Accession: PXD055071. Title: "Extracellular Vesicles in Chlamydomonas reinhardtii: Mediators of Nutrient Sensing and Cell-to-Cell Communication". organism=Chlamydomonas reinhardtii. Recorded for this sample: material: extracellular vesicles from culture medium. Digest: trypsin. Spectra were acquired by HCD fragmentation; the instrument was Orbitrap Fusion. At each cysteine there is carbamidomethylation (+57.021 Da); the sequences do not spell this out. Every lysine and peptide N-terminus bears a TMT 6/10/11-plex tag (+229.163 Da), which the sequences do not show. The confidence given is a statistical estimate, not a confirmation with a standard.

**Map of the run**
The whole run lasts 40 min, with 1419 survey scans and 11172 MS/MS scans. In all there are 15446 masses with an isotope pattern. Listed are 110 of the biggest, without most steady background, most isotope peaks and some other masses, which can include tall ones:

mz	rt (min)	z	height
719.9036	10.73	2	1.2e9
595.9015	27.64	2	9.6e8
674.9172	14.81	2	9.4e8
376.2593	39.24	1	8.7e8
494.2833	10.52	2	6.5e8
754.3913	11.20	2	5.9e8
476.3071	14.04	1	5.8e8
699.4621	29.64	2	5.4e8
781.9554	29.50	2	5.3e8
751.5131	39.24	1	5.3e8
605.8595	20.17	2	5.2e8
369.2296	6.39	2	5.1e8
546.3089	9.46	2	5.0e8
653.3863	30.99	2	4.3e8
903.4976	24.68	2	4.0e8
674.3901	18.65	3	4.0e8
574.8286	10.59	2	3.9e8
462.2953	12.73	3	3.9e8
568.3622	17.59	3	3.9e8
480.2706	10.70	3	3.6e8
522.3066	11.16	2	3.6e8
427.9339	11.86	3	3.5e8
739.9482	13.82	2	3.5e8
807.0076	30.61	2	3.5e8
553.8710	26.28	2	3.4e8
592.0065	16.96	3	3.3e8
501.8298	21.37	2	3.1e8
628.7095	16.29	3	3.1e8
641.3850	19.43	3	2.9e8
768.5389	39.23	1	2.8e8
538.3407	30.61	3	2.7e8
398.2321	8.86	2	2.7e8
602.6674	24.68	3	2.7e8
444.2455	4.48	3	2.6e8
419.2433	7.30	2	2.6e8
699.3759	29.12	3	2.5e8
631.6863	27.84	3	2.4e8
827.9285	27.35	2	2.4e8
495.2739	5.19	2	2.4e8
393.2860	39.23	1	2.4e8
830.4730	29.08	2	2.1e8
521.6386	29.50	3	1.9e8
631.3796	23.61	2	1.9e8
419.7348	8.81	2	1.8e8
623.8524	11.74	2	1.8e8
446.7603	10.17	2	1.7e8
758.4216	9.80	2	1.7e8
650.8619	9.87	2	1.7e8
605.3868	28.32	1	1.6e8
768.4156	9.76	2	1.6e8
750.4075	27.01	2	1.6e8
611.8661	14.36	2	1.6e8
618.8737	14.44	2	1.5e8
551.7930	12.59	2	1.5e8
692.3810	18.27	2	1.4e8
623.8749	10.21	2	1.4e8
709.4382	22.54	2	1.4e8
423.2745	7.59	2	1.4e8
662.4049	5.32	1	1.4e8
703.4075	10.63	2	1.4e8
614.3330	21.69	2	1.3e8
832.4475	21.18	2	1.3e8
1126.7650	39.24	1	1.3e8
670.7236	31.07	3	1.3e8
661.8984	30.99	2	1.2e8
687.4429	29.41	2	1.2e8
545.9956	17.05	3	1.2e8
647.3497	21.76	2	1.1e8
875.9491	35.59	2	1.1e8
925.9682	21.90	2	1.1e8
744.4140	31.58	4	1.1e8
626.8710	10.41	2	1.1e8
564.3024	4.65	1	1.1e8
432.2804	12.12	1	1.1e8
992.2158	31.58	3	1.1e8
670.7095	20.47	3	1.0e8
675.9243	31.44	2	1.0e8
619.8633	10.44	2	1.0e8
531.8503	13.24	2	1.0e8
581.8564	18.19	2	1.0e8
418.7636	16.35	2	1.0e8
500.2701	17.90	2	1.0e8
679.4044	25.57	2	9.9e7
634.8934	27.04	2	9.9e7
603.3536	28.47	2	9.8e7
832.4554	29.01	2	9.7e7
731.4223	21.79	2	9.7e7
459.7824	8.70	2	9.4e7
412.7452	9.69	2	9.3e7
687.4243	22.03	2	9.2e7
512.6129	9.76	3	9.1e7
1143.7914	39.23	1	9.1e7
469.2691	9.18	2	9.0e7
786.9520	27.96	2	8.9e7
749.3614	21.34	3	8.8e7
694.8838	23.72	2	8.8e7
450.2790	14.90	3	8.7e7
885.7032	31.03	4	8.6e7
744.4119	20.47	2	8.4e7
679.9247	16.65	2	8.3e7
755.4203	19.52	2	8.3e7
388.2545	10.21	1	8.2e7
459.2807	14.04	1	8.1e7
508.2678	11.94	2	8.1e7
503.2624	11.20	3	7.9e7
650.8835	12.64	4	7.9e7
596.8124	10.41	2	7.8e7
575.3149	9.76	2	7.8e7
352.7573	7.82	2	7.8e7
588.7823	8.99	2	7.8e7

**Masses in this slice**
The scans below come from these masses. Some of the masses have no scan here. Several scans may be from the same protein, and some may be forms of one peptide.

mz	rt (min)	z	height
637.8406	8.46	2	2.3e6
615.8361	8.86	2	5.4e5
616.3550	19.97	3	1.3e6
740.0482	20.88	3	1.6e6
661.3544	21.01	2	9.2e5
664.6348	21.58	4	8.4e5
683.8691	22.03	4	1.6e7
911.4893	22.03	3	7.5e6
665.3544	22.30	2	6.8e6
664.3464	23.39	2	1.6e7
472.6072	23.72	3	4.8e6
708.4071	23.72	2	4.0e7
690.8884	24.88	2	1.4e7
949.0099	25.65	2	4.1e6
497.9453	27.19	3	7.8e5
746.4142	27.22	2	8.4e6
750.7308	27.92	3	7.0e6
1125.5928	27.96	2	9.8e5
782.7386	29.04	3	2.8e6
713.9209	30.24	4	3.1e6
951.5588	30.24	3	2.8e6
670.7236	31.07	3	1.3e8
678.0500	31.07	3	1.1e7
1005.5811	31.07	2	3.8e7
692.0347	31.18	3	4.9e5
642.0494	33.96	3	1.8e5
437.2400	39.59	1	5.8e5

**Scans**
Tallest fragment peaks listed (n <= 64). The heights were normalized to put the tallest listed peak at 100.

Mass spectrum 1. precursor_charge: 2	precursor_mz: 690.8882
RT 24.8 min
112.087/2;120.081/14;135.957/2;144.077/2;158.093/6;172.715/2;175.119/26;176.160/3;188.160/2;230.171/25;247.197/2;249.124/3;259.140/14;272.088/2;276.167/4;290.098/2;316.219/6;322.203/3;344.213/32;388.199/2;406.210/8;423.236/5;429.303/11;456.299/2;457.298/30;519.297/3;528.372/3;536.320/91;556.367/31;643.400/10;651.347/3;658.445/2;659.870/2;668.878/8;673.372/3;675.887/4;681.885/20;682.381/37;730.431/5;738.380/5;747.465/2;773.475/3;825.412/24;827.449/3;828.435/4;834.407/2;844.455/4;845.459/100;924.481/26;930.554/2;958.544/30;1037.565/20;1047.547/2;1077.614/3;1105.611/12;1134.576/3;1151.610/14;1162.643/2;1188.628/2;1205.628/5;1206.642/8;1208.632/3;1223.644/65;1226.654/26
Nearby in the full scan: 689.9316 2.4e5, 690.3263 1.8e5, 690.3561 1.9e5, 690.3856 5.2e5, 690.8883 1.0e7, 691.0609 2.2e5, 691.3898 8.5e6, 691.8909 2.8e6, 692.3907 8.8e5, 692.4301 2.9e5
Fragment assignments: 175.12 -> y1; 276.17 -> y2; 423.24 -> y3; 536.32 -> y4; 651.35 -> y5; 738.38 -> y6; 825.41 -> y7; 924.48 -> y8; 1037.57 -> y9; 344.21 -> b1; 457.30 -> b2; 556.37 -> b3; 643.40 -> b4; 730.43 -> b5; 845.46 -> b6; 958.54 -> b7; 1105.61 -> b8; 158.09 -> y1-17; 259.14 -> y2-17; 406.21 -> y3-17; 519.30 -> y4-17; 827.45 -> b6-18; 828.44 -> b6-17; 316.22 -> a1; 429.30 -> a2; 528.37 -> a3; 930.55 -> a7; 1077.61 -> a8; 681.89 -> precursor-18^2; 682.38 -> precursor-17^2; 249.12 -> internal-FT; 272.09 -> internal-SSD-18; 290.10 -> internal-SSD; 112.09 -> imm(R-17); 120.08 -> imm(F); 230.17 -> intact tag
Candidate sequences: {"NLVSSDLFTR": "99%"}
From: RNA helicase (CHLRE_04g223850v5, A8IT25)

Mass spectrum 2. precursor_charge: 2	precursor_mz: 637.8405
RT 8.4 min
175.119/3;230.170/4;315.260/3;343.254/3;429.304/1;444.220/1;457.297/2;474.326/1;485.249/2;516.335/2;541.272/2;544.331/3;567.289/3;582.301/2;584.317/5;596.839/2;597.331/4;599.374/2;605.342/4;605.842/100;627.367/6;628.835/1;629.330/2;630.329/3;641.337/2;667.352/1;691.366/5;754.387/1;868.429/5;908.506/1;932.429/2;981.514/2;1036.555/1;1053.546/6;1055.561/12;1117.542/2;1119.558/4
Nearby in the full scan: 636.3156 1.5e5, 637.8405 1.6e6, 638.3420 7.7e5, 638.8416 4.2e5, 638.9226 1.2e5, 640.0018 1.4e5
Fragment assignments: 175.12 -> y1; 584.32 -> y5; 932.43 -> y8; 343.25 -> b1; 457.30 -> b2; 544.33 -> b3; 691.37 -> b4; 567.29 -> y5-17; 667.35 -> y6-64; 754.39 -> y7-64; 868.43 -> y8-64; 627.37 -> b4-64; 908.51 -> b7-64; 315.26 -> a1; 429.30 -> a2; 516.34 -> a3; 605.84 -> precursor-64^2; 628.84 -> precursor-18^2; 629.33 -> precursor-17^2; 230.17 -> intact tag
Candidate sequences: {"LNSM(+15.99)PPSQR": "99%"}
From: Intraflagellar transport protein 74 (IFT74, Q6RCE1)

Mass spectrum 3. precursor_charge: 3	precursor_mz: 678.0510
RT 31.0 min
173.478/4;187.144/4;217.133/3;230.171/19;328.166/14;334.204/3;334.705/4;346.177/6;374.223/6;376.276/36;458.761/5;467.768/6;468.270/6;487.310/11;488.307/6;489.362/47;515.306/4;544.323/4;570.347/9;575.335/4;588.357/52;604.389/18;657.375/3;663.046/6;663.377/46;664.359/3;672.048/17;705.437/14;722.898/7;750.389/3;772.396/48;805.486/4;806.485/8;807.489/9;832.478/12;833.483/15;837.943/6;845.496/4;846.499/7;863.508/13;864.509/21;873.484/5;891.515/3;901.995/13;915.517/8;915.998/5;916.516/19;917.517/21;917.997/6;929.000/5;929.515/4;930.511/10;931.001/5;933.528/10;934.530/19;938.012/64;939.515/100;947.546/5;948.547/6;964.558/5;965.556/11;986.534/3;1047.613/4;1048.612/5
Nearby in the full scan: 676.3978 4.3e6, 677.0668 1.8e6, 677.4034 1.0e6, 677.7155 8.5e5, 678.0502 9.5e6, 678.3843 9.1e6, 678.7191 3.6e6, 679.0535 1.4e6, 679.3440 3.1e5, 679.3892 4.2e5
Fragment assignments: no ion series assigned
Candidate sequences: none found

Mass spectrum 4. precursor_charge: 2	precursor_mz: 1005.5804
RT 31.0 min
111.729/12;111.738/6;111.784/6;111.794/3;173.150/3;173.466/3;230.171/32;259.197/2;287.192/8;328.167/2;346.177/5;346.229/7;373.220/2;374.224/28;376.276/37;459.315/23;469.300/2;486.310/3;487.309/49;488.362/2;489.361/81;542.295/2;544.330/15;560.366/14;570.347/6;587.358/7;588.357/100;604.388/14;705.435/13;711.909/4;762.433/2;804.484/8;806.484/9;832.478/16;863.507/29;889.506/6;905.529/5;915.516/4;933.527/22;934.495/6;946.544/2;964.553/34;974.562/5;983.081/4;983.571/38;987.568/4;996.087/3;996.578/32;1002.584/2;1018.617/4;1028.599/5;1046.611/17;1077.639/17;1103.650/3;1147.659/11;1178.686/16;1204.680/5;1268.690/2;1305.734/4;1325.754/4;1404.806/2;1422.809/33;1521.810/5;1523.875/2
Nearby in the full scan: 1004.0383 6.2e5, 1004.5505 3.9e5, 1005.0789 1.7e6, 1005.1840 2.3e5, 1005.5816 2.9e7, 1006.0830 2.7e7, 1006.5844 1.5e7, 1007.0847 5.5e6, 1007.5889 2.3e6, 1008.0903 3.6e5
Fragment assignments: 376.28 -> y1; 489.36 -> y2; 604.39 -> y3; 705.44 -> y4; 806.48 -> y5; 863.51 -> y6; 964.55 -> y7; 1077.64 -> y8; 1178.69 -> y9; 1325.75 -> y10; 1422.81 -> y11; 711.91 -> y11^2; 762.43 -> y12^2; 287.19 -> b1; 374.22 -> b2; 487.31 -> b3; 588.36 -> b4; 832.48 -> b6; 933.53 -> b7; 1046.61 -> b8; 1147.66 -> b9; 1204.68 -> b10; 1305.73 -> b11; 1521.81 -> b13; 587.36 -> y3-17; 946.54 -> y7-18; 1404.81 -> y11-18; 469.30 -> b3-18; 570.35 -> b4-18; 915.52 -> b7-18; 1028.60 -> b8-18; 259.20 -> a1; 346.23 -> a2; 459.32 -> a3; 804.48 -> a6; 905.53 -> a7; 1018.62 -> a8; 996.58 -> precursor-18^2; 328.17 -> internal-TPF-18; 346.18 -> internal-TPF; 230.17 -> intact tag
Candidate sequences: {"GSITPFTLTGTTDIK": "99%"}
From: Pherophorin-C3 protein (CHLRE_06g278162v5, Q3HTK4)

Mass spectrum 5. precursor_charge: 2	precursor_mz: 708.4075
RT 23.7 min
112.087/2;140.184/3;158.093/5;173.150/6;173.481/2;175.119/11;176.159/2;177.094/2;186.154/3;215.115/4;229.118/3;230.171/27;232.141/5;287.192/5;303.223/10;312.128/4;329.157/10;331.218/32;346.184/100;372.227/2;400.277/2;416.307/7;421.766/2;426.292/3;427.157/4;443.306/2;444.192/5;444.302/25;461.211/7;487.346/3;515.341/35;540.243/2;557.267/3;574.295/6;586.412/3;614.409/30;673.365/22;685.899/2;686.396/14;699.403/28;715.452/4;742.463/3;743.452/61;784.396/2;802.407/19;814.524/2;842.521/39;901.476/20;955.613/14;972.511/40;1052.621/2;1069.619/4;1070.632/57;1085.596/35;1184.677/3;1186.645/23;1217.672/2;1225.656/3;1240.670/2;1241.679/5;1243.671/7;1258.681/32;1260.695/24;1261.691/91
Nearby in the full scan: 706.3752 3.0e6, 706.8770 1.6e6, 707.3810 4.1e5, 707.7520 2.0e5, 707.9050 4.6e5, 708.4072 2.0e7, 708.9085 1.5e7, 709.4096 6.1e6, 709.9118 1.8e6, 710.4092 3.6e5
Fragment assignments: 175.12 -> y1; 232.14 -> y2; 346.18 -> y3; 461.21 -> y4; 574.30 -> y5; 673.37 -> y6; 802.41 -> y7; 901.48 -> y8; 972.51 -> y9; 1085.60 -> y10; 331.22 -> b1; 444.30 -> b2; 515.34 -> b3; 614.41 -> b4; 743.45 -> b5; 842.52 -> b6; 955.61 -> b7; 1070.63 -> b8; 1184.68 -> b9; 158.09 -> y1-17; 215.12 -> y2-17; 329.16 -> y3-17; 557.27 -> y5-17; 784.40 -> y7-18; 426.29 -> b2-18; 1052.62 -> b8-18; 303.22 -> a1; 416.31 -> a2; 487.35 -> a3; 586.41 -> a4; 715.45 -> a5; 814.52 -> a6; 699.40 -> precursor-18^2; 229.12 -> internal-VE; 112.09 -> imm(R-17); 230.17 -> intact tag
Candidate sequences: {"TIAVEVLDNGR": "99%"}
From: Pherophorin-C3 protein (CHLRE_06g278162v5, Q3HTK4)

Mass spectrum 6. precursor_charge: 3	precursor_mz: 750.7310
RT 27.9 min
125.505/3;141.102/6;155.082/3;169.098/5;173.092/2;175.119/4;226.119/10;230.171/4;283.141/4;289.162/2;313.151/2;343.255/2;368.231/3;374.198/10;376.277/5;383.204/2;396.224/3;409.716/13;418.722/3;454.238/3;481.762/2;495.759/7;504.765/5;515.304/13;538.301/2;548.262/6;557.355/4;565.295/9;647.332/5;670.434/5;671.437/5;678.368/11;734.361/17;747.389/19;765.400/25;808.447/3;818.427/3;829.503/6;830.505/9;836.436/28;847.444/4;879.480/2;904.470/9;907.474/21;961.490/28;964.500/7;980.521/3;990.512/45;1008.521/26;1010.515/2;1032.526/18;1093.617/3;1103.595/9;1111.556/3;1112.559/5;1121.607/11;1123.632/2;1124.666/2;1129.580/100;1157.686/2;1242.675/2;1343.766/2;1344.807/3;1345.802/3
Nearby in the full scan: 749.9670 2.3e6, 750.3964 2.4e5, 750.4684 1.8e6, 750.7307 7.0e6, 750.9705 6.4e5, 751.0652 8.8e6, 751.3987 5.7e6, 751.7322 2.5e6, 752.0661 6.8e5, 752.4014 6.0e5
Fragment assignments: 175.12 -> y1; 289.16 -> y2; 548.26 -> y4; 647.33 -> y5; 734.36 -> y6; 847.44 -> y7; 904.47 -> y8; 961.49 -> y9; 1032.53 -> y10; 1129.58 -> y11; 565.30 -> y11^2; 1242.68 -> y12; 515.30 -> b3; 678.37 -> b4; 765.40 -> b5; 836.44 -> b6; 907.47 -> b7; 1008.52 -> b8; 1121.61 -> b9; 1112.56 -> y11-17; 747.39 -> b5-18; 818.43 -> b6-18; 990.51 -> b8-18; 1103.60 -> b9-18; 808.45 -> a6; 879.48 -> a7; 980.52 -> a8; 1093.62 -> a9; 141.10 -> internal-PA-28; 155.08 -> internal-AT-18; 169.10 -> internal-PA; 173.09 -> internal-AT; 226.12 -> internal-PAG; 283.14 -> internal-PAGG; 396.22 -> internal-PAGGL; 230.17 -> intact tag
Candidate sequences: {"GLDYSAATLPAGGLSVCVNR": "99%"}
From: Pherophorin-C3 protein (CHLRE_06g278162v5, Q3HTK4)

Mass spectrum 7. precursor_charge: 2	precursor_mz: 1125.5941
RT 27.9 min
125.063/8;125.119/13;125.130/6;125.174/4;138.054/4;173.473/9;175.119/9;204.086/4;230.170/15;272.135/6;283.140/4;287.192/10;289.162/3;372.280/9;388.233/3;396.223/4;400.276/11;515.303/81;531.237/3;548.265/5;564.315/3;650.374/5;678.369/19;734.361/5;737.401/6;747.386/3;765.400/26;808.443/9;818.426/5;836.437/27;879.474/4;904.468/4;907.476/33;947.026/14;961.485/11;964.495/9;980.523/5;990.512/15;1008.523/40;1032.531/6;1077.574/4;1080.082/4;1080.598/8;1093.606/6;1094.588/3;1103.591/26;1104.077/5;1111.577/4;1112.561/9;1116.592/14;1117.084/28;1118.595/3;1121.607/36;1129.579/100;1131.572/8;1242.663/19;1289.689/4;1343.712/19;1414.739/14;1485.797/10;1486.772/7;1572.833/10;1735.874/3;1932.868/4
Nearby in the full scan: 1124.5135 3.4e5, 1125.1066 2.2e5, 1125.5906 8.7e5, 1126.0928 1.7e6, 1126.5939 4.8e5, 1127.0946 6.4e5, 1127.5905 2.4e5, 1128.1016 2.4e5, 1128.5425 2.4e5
Same neutral mass as scan 6, at another charge and at about the same time. The peaks in common include that scan's y2, y4, y6, y8, y9, y10, y11 and y12.
Fragment assignments: 175.12 -> y1; 289.16 -> y2; 388.23 -> y3; 548.27 -> y4; 734.36 -> y6; 904.47 -> y8; 961.49 -> y9; 1032.53 -> y10; 1129.58 -> y11; 1242.66 -> y12; 1343.71 -> y13; 1414.74 -> y14; 1485.80 -> y15; 1572.83 -> y16; 1735.87 -> y17; 287.19 -> b1; 400.28 -> b2; 515.30 -> b3; 678.37 -> b4; 765.40 -> b5; 836.44 -> b6; 907.48 -> b7; 1008.52 -> b8; 1121.61 -> b9; 1289.69 -> b11; 272.14 -> y2-17; 531.24 -> y4-17; 1111.58 -> y11-18; 1112.56 -> y11-17; 747.39 -> b5-18; 818.43 -> b6-18; 990.51 -> b8-18; 1103.59 -> b9-18; 372.28 -> a2; 650.37 -> a4; 737.40 -> a5; 808.44 -> a6; 879.47 -> a7; 980.52 -> a8; 1093.61 -> a9; 1116.59 -> precursor-18^2; 1117.08 -> precursor-17^2; 283.14 -> internal-PAGG; 396.22 -> internal-PAGGL; 230.17 -> intact tag
Candidate sequences: {"GLDYSAATLPAGGLSVCVNR": "99%"}
From: Pherophorin-C3 protein (CHLRE_06g278162v5, Q3HTK4)

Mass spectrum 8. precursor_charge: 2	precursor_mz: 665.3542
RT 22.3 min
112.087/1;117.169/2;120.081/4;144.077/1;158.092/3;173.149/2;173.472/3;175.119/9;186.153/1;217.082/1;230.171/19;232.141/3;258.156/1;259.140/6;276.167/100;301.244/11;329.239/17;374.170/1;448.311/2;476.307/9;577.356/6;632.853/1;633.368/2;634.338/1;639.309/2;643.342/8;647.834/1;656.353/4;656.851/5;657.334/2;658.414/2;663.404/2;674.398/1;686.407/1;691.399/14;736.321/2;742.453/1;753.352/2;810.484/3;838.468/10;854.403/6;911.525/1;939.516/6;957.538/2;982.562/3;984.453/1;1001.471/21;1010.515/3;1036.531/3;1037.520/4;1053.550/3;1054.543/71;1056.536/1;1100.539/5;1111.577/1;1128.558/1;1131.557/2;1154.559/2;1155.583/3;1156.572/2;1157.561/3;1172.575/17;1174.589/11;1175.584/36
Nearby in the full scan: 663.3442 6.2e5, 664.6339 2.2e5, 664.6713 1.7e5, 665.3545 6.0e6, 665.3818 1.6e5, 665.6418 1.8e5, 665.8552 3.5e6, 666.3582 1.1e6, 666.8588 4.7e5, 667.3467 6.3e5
Fragment assignments: 175.12 -> y1; 276.17 -> y2; 639.31 -> y5; 753.35 -> y6; 854.40 -> y7; 1001.47 -> y8; 329.24 -> b1; 476.31 -> b2; 577.36 -> b3; 691.40 -> b4; 838.47 -> b5; 939.52 -> b6; 1054.54 -> b7; 1155.58 -> b8; 158.09 -> y1-17; 258.16 -> y2-18; 259.14 -> y2-17; 374.17 -> y3-17; 736.32 -> y6-17; 1036.53 -> b7-18; 1037.52 -> b7-17; 301.24 -> a1; 448.31 -> a2; 663.40 -> a4; 911.53 -> a6; 656.35 -> precursor-18^2; 217.08 -> internal-TD; 112.09 -> imm(R-17); 120.08 -> imm(F); 230.17 -> intact tag; 656.85 -> precursor-18^2 iso1
Candidate sequences: {"VFTNFTDTR": "99%"}
From: Pherophorin-C3 protein (CHLRE_06g278162v5, Q3HTK4)

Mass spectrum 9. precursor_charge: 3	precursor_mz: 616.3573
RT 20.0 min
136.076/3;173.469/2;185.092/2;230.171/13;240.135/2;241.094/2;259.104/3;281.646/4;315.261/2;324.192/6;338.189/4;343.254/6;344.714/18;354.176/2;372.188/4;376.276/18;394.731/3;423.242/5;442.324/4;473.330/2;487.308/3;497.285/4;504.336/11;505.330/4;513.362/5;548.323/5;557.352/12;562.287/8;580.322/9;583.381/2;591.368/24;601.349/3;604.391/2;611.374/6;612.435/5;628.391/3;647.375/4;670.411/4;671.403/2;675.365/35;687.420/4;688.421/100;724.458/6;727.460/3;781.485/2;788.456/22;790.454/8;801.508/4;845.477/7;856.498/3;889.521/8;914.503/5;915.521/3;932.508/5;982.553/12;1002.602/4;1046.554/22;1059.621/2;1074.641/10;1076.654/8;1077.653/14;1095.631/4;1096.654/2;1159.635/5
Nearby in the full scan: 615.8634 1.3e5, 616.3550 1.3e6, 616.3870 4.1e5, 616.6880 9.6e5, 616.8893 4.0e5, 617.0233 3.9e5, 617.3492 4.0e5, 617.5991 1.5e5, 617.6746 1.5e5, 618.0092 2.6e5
Fragment assignments: 376.28 -> y1; 504.34 -> y2; 591.37 -> y3; 688.42 -> y4; 344.71 -> y4^2; 801.51 -> y5; 562.29 -> b3; 675.37 -> b4; 788.46 -> b5; 845.48 -> b6; 932.51 -> b7; 1046.55 -> b8; 1159.64 -> b9; 487.31 -> y2-17; 670.41 -> y4-18; 611.37 -> b4-64; 724.46 -> b5-64; 914.50 -> b7-18; 982.55 -> b8-64; 1095.63 -> b9-64; 647.38 -> a4; 185.09 -> internal-PS; 241.09 -> internal-GSN-18; 259.10 -> internal-GSN; 372.19 -> internal-IGSN; 230.17 -> intact tag
Candidate sequences: {"M(+15.99)QGIIGSNLPSQK": "99%"}
From: Intraflagellar transport protein 74 (IFT74, Q6RCE1)

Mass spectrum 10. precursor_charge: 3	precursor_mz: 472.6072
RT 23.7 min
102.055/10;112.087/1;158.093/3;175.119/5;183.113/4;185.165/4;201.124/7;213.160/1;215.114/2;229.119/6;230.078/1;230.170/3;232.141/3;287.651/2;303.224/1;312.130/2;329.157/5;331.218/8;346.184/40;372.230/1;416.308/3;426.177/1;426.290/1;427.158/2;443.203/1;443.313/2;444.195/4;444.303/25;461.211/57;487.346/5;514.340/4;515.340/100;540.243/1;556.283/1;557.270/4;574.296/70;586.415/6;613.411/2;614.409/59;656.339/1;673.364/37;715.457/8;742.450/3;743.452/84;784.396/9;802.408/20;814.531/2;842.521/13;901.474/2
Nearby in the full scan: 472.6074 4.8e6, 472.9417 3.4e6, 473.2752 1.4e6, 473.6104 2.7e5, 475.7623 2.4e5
The same neutral mass as scan 5, at another charge and at about the same time. Recurring here: scan 5's y1, y2, y3, y4, y5, y6, y7 and y8.
Fragment assignments: 175.12 -> y1; 232.14 -> y2; 346.18 -> y3; 461.21 -> y4; 574.30 -> y5; 287.65 -> y5^2; 673.36 -> y6; 802.41 -> y7; 901.47 -> y8; 331.22 -> b1; 444.30 -> b2; 515.34 -> b3; 614.41 -> b4; 743.45 -> b5; 842.52 -> b6; 158.09 -> y1-17; 215.11 -> y2-17; 329.16 -> y3-17; 443.20 -> y4-18; 556.28 -> y5-18; 557.27 -> y5-17; 656.34 -> y6-17; 784.40 -> y7-18; 426.29 -> b2-18; 303.22 -> a1; 416.31 -> a2; 487.35 -> a3; 586.42 -> a4; 715.46 -> a5; 185.17 -> internal-VL-28; 201.12 -> internal-VE-28; 213.16 -> internal-VL; 229.12 -> internal-VE; 230.08 -> internal-DN; 102.06 -> imm(E); 112.09 -> imm(R-17); 230.17 -> intact tag
Candidate sequences: {"TIAVEVLDNGR": "99%"}
From: Pherophorin-C3 protein (CHLRE_06g278162v5, Q3HTK4)

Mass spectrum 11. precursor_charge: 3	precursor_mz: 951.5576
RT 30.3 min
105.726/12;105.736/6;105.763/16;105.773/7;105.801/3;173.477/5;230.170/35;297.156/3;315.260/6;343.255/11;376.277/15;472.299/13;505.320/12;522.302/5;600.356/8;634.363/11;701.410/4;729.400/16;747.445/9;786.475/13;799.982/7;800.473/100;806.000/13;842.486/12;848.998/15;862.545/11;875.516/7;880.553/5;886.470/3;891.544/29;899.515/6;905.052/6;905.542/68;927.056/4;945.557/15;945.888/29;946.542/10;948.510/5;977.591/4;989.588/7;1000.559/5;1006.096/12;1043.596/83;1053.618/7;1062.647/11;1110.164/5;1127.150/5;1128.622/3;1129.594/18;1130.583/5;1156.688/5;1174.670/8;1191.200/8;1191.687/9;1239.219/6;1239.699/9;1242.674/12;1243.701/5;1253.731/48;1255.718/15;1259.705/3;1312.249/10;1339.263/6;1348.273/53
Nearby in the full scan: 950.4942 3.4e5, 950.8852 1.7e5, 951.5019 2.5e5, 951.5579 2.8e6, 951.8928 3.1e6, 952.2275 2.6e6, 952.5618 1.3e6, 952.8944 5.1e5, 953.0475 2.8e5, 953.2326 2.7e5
Fragment assignments: 376.28 -> y1; 505.32 -> y2; 634.36 -> y3; 747.45 -> y4; 875.52 -> y5; 946.54 -> y6; 1043.60 -> y7; 522.30 -> y7^2; 1156.69 -> y8; 1253.73 -> y9; 806.00 -> y10^2; 862.55 -> y11^2; 927.06 -> y12^2; 977.59 -> y13^2; 1006.10 -> y14^2; 1062.65 -> y15^2; 1127.15 -> y16^2; 1191.20 -> y17^2; 1255.72 -> y18^2; 343.26 -> b1; 472.30 -> b2; 600.36 -> b3; 729.40 -> b4; 842.49 -> b5; 899.52 -> b6; 1000.56 -> b7; 1129.59 -> b8; 1242.67 -> b9; 800.47 -> b10^2; 849.00 -> b11^2; 905.54 -> b12^2; 989.59 -> b14^2; 1053.62 -> b15^2; 1110.16 -> b16^2; 1174.67 -> b17^2; 1239.22 -> b18^2; 315.26 -> a1; 945.56 -> precursor-18^3; 945.89 -> precursor-17^3; 297.16 -> internal-PAQ; 230.17 -> intact tag
Candidate sequences: {"IEQELGTEIKPIPAQIEEK": "99%"}
From: RNA helicase (CHLRE_04g223850v5, A8IT25)

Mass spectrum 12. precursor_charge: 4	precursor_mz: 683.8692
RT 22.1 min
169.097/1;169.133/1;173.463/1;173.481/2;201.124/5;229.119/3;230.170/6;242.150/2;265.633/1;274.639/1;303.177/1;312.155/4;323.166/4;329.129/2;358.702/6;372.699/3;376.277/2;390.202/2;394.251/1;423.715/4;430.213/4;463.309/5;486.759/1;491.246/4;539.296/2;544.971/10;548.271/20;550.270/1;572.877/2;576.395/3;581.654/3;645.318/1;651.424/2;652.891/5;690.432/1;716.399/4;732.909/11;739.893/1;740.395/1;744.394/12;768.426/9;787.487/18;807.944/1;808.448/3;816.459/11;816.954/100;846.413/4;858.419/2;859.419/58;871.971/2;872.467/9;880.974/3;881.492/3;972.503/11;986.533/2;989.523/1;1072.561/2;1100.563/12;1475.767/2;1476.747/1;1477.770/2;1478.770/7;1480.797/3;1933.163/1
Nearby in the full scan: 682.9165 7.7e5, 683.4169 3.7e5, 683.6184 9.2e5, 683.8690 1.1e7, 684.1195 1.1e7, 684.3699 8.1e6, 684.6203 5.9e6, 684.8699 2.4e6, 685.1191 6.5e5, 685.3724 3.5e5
Fragment assignments: 376.28 -> y1; 463.31 -> y2; 576.40 -> y3; 690.43 -> y4; 787.49 -> y5; 394.25 -> y5^2; 572.88 -> y6^2; 652.89 -> y7^2; 732.91 -> y8^2; 768.43 -> y9^2; 816.95 -> y10^2; 544.97 -> y10^3; 390.20 -> b1; 491.25 -> b2; 548.27 -> b3; 645.32 -> b4; 744.39 -> b5; 859.42 -> b6; 972.50 -> b7; 1100.56 -> b8; 807.94 -> y10-18^2; 871.97 -> y11-18^2; 872.47 -> y11-17^2; 986.53 -> y13-17^2; 716.40 -> a5; 1072.56 -> a8; 169.10 -> internal-PA; 201.12 -> internal-LS; 229.12 -> internal-DL; 242.15 -> internal-LQ; 312.16 -> internal-PVD; 329.13 -> internal-PAC; 846.41 -> internal-PACCK; 230.17 -> intact tag
Candidate sequences: {"CTGPVDLQPACCKPNLSK": "99%"}
From: Pherophorin-C3 protein (CHLRE_06g278162v5, Q3HTK4)

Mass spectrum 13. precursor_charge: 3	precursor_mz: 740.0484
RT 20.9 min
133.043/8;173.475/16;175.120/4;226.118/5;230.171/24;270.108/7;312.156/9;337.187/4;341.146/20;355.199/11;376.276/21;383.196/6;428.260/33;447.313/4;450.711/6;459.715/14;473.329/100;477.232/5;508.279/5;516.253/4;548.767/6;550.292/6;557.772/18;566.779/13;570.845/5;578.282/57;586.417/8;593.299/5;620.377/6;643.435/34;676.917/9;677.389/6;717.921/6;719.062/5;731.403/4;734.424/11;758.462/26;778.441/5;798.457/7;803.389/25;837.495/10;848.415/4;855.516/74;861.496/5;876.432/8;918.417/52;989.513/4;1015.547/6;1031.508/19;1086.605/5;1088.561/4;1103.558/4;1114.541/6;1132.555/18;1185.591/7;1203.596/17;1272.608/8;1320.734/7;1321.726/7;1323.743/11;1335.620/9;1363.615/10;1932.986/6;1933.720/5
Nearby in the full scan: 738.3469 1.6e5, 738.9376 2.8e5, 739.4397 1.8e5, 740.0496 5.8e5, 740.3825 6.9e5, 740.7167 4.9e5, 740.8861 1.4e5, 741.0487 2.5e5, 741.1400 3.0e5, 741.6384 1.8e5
Fragment assignments: 376.28 -> y1; 473.33 -> y2; 586.42 -> y3; 643.44 -> y4; 758.46 -> y5; 855.52 -> y6; 428.26 -> y6^2; 1015.55 -> y7; 508.28 -> y7^2; 477.23 -> b2; 578.28 -> b3; 803.39 -> b5; 918.42 -> b6; 1031.51 -> b7; 1132.56 -> b8; 1203.60 -> b9; 1363.62 -> b10; 1114.54 -> b8-18; 1185.59 -> b9-18; 550.29 -> a3; 1335.62 -> a10; 226.12 -> internal-PQ; 270.11 -> internal-PN(+0.98)G; 341.15 -> internal-PQD; 383.20 -> internal-PN(+0.98)GL; 133.04 -> imm(C(cam)); 230.17 -> intact tag
Candidate sequences: {"SCTPQDLTACPN(+0.98)GLPK": "99%"}
From: CUB domain-containing protein (CHLRE_02g094600v5, A0A2K3E1H0)

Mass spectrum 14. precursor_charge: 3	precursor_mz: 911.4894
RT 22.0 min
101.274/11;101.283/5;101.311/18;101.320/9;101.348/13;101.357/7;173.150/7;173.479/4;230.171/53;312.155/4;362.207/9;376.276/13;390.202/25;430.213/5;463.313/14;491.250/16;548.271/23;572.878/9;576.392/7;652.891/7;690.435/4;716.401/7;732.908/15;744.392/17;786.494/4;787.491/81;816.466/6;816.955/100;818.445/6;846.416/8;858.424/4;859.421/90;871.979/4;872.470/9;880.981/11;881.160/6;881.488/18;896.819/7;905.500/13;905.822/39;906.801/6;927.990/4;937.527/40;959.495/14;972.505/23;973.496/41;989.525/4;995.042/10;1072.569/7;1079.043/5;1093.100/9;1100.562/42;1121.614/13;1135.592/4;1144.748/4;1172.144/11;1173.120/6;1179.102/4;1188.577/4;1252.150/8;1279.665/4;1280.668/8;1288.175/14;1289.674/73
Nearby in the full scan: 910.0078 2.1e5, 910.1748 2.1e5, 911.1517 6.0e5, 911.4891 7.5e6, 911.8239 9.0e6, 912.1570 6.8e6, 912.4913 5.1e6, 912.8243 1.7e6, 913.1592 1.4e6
Same neutral mass as scan 12, in a different charge state and at about the same time. The peaks in common include scan 12's y2, y3, y4, y5, y6^2, y7^2, y8^2 and y10^2.
Fragment assignments: 376.28 -> y1; 463.31 -> y2; 576.39 -> y3; 690.44 -> y4; 787.49 -> y5; 1144.75 -> y6; 572.88 -> y6^2; 652.89 -> y7^2; 732.91 -> y8^2; 816.96 -> y10^2; 880.98 -> y11^2; 937.53 -> y12^2; 995.04 -> y13^2; 1093.10 -> y15^2; 1121.61 -> y16^2; 1172.14 -> y17^2; 390.20 -> b1; 491.25 -> b2; 548.27 -> b3; 744.39 -> b5; 859.42 -> b6; 972.51 -> b7; 1100.56 -> b8; 973.50 -> b13^2; 1079.04 -> b15^2; 1135.59 -> b16^2; 1179.10 -> b17^2; 871.98 -> y11-18^2; 872.47 -> y11-17^2; 362.21 -> a1; 716.40 -> a5; 1072.57 -> a8; 905.82 -> precursor-17^3; 312.16 -> internal-PVD; 846.42 -> internal-PACCK; 230.17 -> intact tag; 881.49 -> y11^2 iso1
Candidate sequences: {"CTGPVDLQPACCKPNLSK": "99%"}
From: Pherophorin-C3 protein (CHLRE_06g278162v5, Q3HTK4)

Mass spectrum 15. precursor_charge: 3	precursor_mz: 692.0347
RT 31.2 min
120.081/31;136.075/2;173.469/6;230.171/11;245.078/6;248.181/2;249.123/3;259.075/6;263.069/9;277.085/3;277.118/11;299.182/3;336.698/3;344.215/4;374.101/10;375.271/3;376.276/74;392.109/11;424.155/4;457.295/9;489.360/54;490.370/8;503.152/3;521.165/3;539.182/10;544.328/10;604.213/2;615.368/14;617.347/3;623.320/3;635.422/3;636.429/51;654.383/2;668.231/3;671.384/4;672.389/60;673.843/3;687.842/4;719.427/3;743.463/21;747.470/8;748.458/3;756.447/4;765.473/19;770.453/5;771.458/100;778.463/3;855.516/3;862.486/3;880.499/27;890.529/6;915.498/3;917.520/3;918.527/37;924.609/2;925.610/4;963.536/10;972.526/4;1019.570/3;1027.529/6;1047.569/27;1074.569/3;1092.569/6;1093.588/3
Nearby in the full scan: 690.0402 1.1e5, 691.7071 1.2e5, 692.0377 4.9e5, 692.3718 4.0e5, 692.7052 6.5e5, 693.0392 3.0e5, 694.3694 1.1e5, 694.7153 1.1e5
Fragment assignments: 376.28 -> y1; 489.36 -> y2; 636.43 -> y3; 765.47 -> y4; 880.50 -> y5; 1027.53 -> y6; 344.22 -> b1; 457.30 -> b2; 544.33 -> b3; 615.37 -> b4; 672.39 -> b5; 771.46 -> b6; 918.53 -> b7; 1047.57 -> b8; 862.49 -> y5-18; 963.54 -> y6-64; 654.38 -> b5-18; 743.46 -> a6; 890.53 -> a7; 1019.57 -> a8; 245.08 -> internal-DE; 249.12 -> internal-FE-28; 259.08 -> internal-EM(+15.99)-18; 263.07 -> internal-M(+15.99)D; 277.09 -> internal-EM(+15.99); 277.12 -> internal-FE; 424.16 -> internal-FEM(+15.99); 539.18 -> internal-FEM(+15.99)D; 120.08 -> imm(F); 230.17 -> intact tag
Candidate sequences: {"NLSAGVFEM(+15.99)DEFIK": "99%"}
From: Intraflagellar transport protein 74 (IFT74, Q6RCE1)

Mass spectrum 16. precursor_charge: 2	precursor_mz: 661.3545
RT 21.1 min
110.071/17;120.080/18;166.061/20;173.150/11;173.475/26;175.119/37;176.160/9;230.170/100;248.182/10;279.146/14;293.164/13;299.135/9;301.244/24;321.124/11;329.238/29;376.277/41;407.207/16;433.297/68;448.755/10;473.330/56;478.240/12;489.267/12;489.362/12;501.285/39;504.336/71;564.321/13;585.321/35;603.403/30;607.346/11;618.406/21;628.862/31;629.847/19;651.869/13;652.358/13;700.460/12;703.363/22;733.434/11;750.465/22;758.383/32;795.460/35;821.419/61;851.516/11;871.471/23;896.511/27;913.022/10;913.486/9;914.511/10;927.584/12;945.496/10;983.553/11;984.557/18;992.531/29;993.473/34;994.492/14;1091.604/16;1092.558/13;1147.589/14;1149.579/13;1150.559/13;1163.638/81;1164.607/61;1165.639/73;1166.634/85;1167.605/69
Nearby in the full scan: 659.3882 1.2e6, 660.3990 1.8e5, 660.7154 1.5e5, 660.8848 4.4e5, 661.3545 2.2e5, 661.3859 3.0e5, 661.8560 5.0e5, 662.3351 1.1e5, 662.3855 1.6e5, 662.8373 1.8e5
Fragment assignments: 175.12 -> y1; 564.32 -> y4; 821.42 -> y7; 993.47 -> y9; 329.24 -> b1; 501.29 -> b3; 758.38 -> b6; 871.47 -> b7; 984.56 -> b8; 1147.59 -> b9; 321.12 -> y2-17; 301.24 -> a1; 230.17 -> intact tag
Candidate sequences: {"VGDAGELLM(+31.99)R": "90%"}
From: Rab-GAP TBC domain-containing protein (CHLRE_17g737050v5, A0A2K3CRG0)

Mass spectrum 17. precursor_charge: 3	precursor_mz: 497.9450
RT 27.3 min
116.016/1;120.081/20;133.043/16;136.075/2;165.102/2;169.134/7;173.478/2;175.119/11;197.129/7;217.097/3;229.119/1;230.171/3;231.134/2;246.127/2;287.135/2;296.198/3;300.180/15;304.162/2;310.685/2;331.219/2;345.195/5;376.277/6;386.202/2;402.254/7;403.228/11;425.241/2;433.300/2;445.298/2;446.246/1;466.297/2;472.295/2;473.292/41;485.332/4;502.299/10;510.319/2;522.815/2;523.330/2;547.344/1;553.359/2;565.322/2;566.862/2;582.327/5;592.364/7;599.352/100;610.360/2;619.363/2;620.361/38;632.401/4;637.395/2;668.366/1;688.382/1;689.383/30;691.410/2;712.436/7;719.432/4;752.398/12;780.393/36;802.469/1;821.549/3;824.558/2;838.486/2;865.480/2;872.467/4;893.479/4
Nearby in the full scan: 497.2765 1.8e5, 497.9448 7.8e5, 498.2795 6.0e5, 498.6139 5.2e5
Fragment assignments: 175.12 -> y1; 304.16 -> y2; 403.23 -> y3; 502.30 -> y4; 599.35 -> y5; 300.18 -> y5^2; 712.44 -> y6; 872.47 -> y7; 331.22 -> b1; 402.25 -> b2; 473.29 -> b3; 620.36 -> b4; 780.39 -> b5; 893.48 -> b6; 287.14 -> y2-17; 386.20 -> y3-17; 582.33 -> y5-17; 445.30 -> a3; 592.36 -> a4; 752.40 -> a5; 865.48 -> a6; 169.13 -> internal-PV-28; 197.13 -> internal-PV; 229.12 -> internal-VE; 296.20 -> internal-PVV; 425.24 -> internal-PVVE; 120.08 -> imm(F); 133.04 -> imm(C(cam)); 230.17 -> intact tag
Candidate sequences: {"TAAFCIPVVER": "99%"}
From: RNA helicase (CHLRE_04g223850v5, A8IT25)

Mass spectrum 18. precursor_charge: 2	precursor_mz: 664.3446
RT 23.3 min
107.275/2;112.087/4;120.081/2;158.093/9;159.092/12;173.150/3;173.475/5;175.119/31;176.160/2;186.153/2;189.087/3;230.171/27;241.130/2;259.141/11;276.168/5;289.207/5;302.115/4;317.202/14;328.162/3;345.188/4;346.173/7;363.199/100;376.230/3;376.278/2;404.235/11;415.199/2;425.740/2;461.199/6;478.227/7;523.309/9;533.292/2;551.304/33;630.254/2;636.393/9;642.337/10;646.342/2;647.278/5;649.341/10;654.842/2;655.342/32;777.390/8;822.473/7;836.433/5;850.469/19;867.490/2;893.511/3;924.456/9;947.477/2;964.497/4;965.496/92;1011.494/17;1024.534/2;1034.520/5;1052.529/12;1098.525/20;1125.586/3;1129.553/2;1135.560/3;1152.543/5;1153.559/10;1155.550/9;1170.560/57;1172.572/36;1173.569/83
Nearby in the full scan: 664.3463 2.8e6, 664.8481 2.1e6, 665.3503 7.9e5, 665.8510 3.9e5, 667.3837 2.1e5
Fragment assignments: 175.12 -> y1; 276.17 -> y2; 363.20 -> y3; 478.23 -> y4; 777.39 -> y6; 924.46 -> y7; 1011.49 -> y8; 317.20 -> b1; 404.24 -> b2; 551.30 -> b3; 850.47 -> b5; 965.50 -> b6; 1052.53 -> b7; 158.09 -> y1-17; 259.14 -> y2-17; 345.19 -> y3-18; 346.17 -> y3-17; 461.20 -> y4-17; 647.28 -> y5-17; 533.29 -> b3-18; 947.48 -> b6-18; 1034.52 -> b7-18; 1135.56 -> b8-18; 289.21 -> a1; 523.31 -> a3; 822.47 -> a5; 1024.53 -> a7; 655.34 -> precursor-18^2; 189.09 -> internal-ST; 302.12 -> internal-WD; 415.20 -> internal-LWD; 112.09 -> imm(R-17); 120.08 -> imm(F); 159.09 -> imm(W); 230.17 -> intact tag
Candidate sequences: {"SSFLWDSTR": "99%"}
From: Pherophorin-C3 protein (CHLRE_06g278162v5, Q3HTK4)

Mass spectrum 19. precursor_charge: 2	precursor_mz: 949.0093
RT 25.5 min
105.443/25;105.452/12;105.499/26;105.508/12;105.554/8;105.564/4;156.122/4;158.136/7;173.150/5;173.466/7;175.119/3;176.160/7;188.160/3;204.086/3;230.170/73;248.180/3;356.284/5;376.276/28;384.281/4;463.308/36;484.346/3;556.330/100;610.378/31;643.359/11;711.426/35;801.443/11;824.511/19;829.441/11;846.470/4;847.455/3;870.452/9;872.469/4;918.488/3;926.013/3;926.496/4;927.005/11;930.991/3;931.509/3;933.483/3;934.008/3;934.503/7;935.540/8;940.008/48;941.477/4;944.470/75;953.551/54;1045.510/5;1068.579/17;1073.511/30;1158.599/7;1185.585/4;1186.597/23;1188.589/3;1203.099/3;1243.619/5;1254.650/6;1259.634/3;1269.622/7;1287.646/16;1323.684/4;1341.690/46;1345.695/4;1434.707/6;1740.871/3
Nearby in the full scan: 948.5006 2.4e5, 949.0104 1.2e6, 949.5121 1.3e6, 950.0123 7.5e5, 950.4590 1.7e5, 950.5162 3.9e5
Fragment assignments: no ion series assigned
Candidate sequences: unassigned

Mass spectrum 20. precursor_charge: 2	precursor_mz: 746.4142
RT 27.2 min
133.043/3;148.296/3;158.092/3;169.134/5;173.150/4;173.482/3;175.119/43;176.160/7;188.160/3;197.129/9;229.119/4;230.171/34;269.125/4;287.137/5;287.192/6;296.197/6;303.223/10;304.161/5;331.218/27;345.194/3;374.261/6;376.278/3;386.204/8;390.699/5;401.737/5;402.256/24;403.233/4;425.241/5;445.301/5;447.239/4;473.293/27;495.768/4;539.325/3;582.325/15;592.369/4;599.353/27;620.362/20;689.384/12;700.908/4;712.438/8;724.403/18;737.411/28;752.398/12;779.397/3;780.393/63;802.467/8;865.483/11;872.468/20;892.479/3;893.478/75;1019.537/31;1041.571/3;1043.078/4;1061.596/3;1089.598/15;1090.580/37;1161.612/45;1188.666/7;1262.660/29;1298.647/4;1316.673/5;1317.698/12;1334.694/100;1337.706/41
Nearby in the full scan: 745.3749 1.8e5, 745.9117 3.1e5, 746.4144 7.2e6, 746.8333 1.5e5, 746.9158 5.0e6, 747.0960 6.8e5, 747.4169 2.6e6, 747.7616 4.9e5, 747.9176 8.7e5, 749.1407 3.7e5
The same neutral mass as scan 17, in a different charge state and at about the same time. Shared peaks include scan 17's b5, b6, y1, y2, y3, y5, y6 and y7.
Fragment assignments: 175.12 -> y1; 304.16 -> y2; 403.23 -> y3; 599.35 -> y5; 712.44 -> y6; 872.47 -> y7; 1019.54 -> y8; 1090.58 -> y9; 1161.61 -> y10; 331.22 -> b1; 402.26 -> b2; 473.29 -> b3; 620.36 -> b4; 780.39 -> b5; 893.48 -> b6; 1089.60 -> b8; 1188.67 -> b9; 158.09 -> y1-17; 287.14 -> y2-17; 386.20 -> y3-17; 582.33 -> y5-17; 303.22 -> a1; 374.26 -> a2; 445.30 -> a3; 592.37 -> a4; 752.40 -> a5; 865.48 -> a6; 737.41 -> precursor-18^2; 169.13 -> internal-PV-28; 197.13 -> internal-PV; 229.12 -> internal-VE; 296.20 -> internal-PVV; 425.24 -> internal-PVVE; 133.04 -> imm(C(cam)); 230.17 -> intact tag
Candidate sequences: {"TAAFCIPVVER": "99%"}
From: RNA helicase (CHLRE_04g223850v5, A8IT25)

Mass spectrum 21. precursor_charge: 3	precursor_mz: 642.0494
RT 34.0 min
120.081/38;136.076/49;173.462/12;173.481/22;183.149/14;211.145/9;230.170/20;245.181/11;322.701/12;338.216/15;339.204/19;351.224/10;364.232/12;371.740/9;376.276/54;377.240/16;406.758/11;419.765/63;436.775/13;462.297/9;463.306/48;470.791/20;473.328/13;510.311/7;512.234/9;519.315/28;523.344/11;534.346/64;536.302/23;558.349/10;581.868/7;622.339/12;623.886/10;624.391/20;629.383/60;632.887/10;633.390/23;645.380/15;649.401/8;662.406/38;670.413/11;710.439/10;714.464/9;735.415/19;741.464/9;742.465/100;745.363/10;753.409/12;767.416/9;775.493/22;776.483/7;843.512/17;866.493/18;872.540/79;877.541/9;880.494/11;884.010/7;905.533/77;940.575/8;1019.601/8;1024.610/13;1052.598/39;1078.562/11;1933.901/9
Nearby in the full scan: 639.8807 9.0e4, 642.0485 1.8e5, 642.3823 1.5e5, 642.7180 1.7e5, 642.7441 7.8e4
Fragment assignments: 376.28 -> y1; 463.31 -> y2; 534.35 -> y3; 662.41 -> y4; 775.49 -> y5; 872.54 -> y6; 436.78 -> y6^2; 1019.60 -> y7; 510.31 -> y7^2; 558.35 -> b4; 629.38 -> b5; 742.47 -> b6; 905.53 -> b7; 1052.60 -> b8; 645.38 -> y4-17; 322.70 -> y4-18^2; 877.54 -> a7; 1024.61 -> a8; 183.15 -> internal-PL-28; 211.15 -> internal-PL; 339.20 -> internal-PLQ; 120.08 -> imm(F); 136.08 -> imm(Y); 230.17 -> intact tag
Candidate sequences: {"GTGLAIYFPLQASK": "99%"}
From: CUB domain-containing protein (CHLRE_02g094600v5, A0A2K3E1H0)

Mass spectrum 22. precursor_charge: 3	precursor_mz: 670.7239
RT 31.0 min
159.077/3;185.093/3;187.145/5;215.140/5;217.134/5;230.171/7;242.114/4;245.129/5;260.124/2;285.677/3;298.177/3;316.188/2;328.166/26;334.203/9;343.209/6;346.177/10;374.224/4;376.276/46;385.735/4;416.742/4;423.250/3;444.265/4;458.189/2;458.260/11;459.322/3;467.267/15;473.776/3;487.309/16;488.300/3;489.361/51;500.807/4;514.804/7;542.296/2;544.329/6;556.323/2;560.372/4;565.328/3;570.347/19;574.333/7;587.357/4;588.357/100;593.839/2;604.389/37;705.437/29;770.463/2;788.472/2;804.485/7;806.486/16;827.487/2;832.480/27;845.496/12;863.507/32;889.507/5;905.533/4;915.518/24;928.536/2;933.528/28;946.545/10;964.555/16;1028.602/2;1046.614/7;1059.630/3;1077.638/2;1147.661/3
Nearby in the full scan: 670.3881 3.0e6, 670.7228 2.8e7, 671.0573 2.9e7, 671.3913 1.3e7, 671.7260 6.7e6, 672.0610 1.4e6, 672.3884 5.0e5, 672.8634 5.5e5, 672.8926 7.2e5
Same neutral mass as scan 4, at another charge and at about the same time. Recurring here: that scan's y1, y2, y3, y4, y5, y6, y7 and y8.
Fragment assignments: 376.28 -> y1; 489.36 -> y2; 604.39 -> y3; 705.44 -> y4; 806.49 -> y5; 863.51 -> y6; 964.56 -> y7; 1077.64 -> y8; 374.22 -> b2; 487.31 -> b3; 588.36 -> b4; 832.48 -> b6; 933.53 -> b7; 1046.61 -> b8; 1147.66 -> b9; 587.36 -> y3-17; 788.47 -> y5-18; 845.50 -> y6-18; 423.25 -> y6-18^2; 946.55 -> y7-18; 473.78 -> y7-18^2; 1059.63 -> y8-18; 570.35 -> b4-18; 915.52 -> b7-18; 1028.60 -> b8-18; 804.49 -> a6; 905.53 -> a7; 159.08 -> internal-TG; 187.15 -> internal-IT-28; 215.14 -> internal-IT; 217.13 -> internal-PF-28; 242.11 -> internal-TGT-18; 245.13 -> internal-PF; 260.12 -> internal-TGT; 298.18 -> internal-TLT-18; 316.19 -> internal-TLT; 328.17 -> internal-TPF-18; 346.18 -> internal-TPF; 230.17 -> intact tag
Candidate sequences: {"GSITPFTLTGTTDIK": "99%"}
From: Pherophorin-C3 protein (CHLRE_06g278162v5, Q3HTK4)

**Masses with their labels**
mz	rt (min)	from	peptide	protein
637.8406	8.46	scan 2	LNSM(+15.99)PPSQR	IFT74
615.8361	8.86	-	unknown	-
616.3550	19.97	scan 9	M(+15.99)QGIIGSNLPSQK	IFT74
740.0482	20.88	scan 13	SCTPQDLTACPN(+0.98)GLPK	CUB domain-containing protein (A0A2K3E1H0)
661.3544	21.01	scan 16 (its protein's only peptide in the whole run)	VGDAGELLM(+31.99)R	Rab-GAP TBC domain-containing protein (A0A2K3CRG0) (rests on one peptide)
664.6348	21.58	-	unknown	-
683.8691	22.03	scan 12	CTGPVDLQPACCKPNLSK	Pherophorin-C3 protein (Q3HTK4)
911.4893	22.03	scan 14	CTGPVDLQPACCKPNLSK	Pherophorin-C3 protein (Q3HTK4)
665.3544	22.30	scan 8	VFTNFTDTR	Pherophorin-C3 protein (Q3HTK4)
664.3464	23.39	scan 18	SSFLWDSTR	Pherophorin-C3 protein (Q3HTK4)
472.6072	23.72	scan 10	TIAVEVLDNGR	Pherophorin-C3 protein (Q3HTK4)
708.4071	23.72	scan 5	TIAVEVLDNGR	Pherophorin-C3 protein (Q3HTK4)
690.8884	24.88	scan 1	NLVSSDLFTR	RNA helicase (A8IT25)
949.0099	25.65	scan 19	unknown	-
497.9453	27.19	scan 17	TAAFCIPVVER	RNA helicase (A8IT25)
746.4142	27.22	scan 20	TAAFCIPVVER	RNA helicase (A8IT25)
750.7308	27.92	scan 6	GLDYSAATLPAGGLSVCVNR	Pherophorin-C3 protein (Q3HTK4)
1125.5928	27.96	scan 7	GLDYSAATLPAGGLSVCVNR	Pherophorin-C3 protein (Q3HTK4)
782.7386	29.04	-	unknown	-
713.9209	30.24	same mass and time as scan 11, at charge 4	IEQELGTEIKPIPAQIEEK	RNA helicase (A8IT25)
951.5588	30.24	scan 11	IEQELGTEIKPIPAQIEEK	RNA helicase (A8IT25)
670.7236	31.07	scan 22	GSITPFTLTGTTDIK	Pherophorin-C3 protein (Q3HTK4)
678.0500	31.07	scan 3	unknown	-
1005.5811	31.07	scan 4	GSITPFTLTGTTDIK	Pherophorin-C3 protein (Q3HTK4)
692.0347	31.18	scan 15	NLSAGVFEM(+15.99)DEFIK	IFT74
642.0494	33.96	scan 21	GTGLAIYFPLQASK	CUB domain-containing protein (A0A2K3E1H0)
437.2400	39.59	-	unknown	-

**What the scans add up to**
- Scans 1, 11, 17 and 20: 3 peptides of RNA helicase (CHLRE_04g223850v5, A8IT25). These scans cover residues 82-92, 321-330 and 383-401 of its 405 residues.
- Scans 2, 9 and 15: 3 peptides of Intraflagellar transport protein 74 (IFT74, Q6RCE1). These scans cover residues 261-269, 450-462 and 597-610 of its 641 residues.
- Scans 4, 5, 6, 7, 8, 10, 12, 14, 18 and 22: 6 peptides of Pherophorin-C3 protein (CHLRE_06g278162v5, Q3HTK4). These scans cover residues 74-100, 127-137, 145-164 and 355-378 of its 443 residues.
- Scans 13 and 21: 2 peptides of CUB domain-containing protein (CHLRE_02g094600v5, A0A2K3E1H0). These scans cover residues 524-537 and 1132-1147 of its 2627 residues.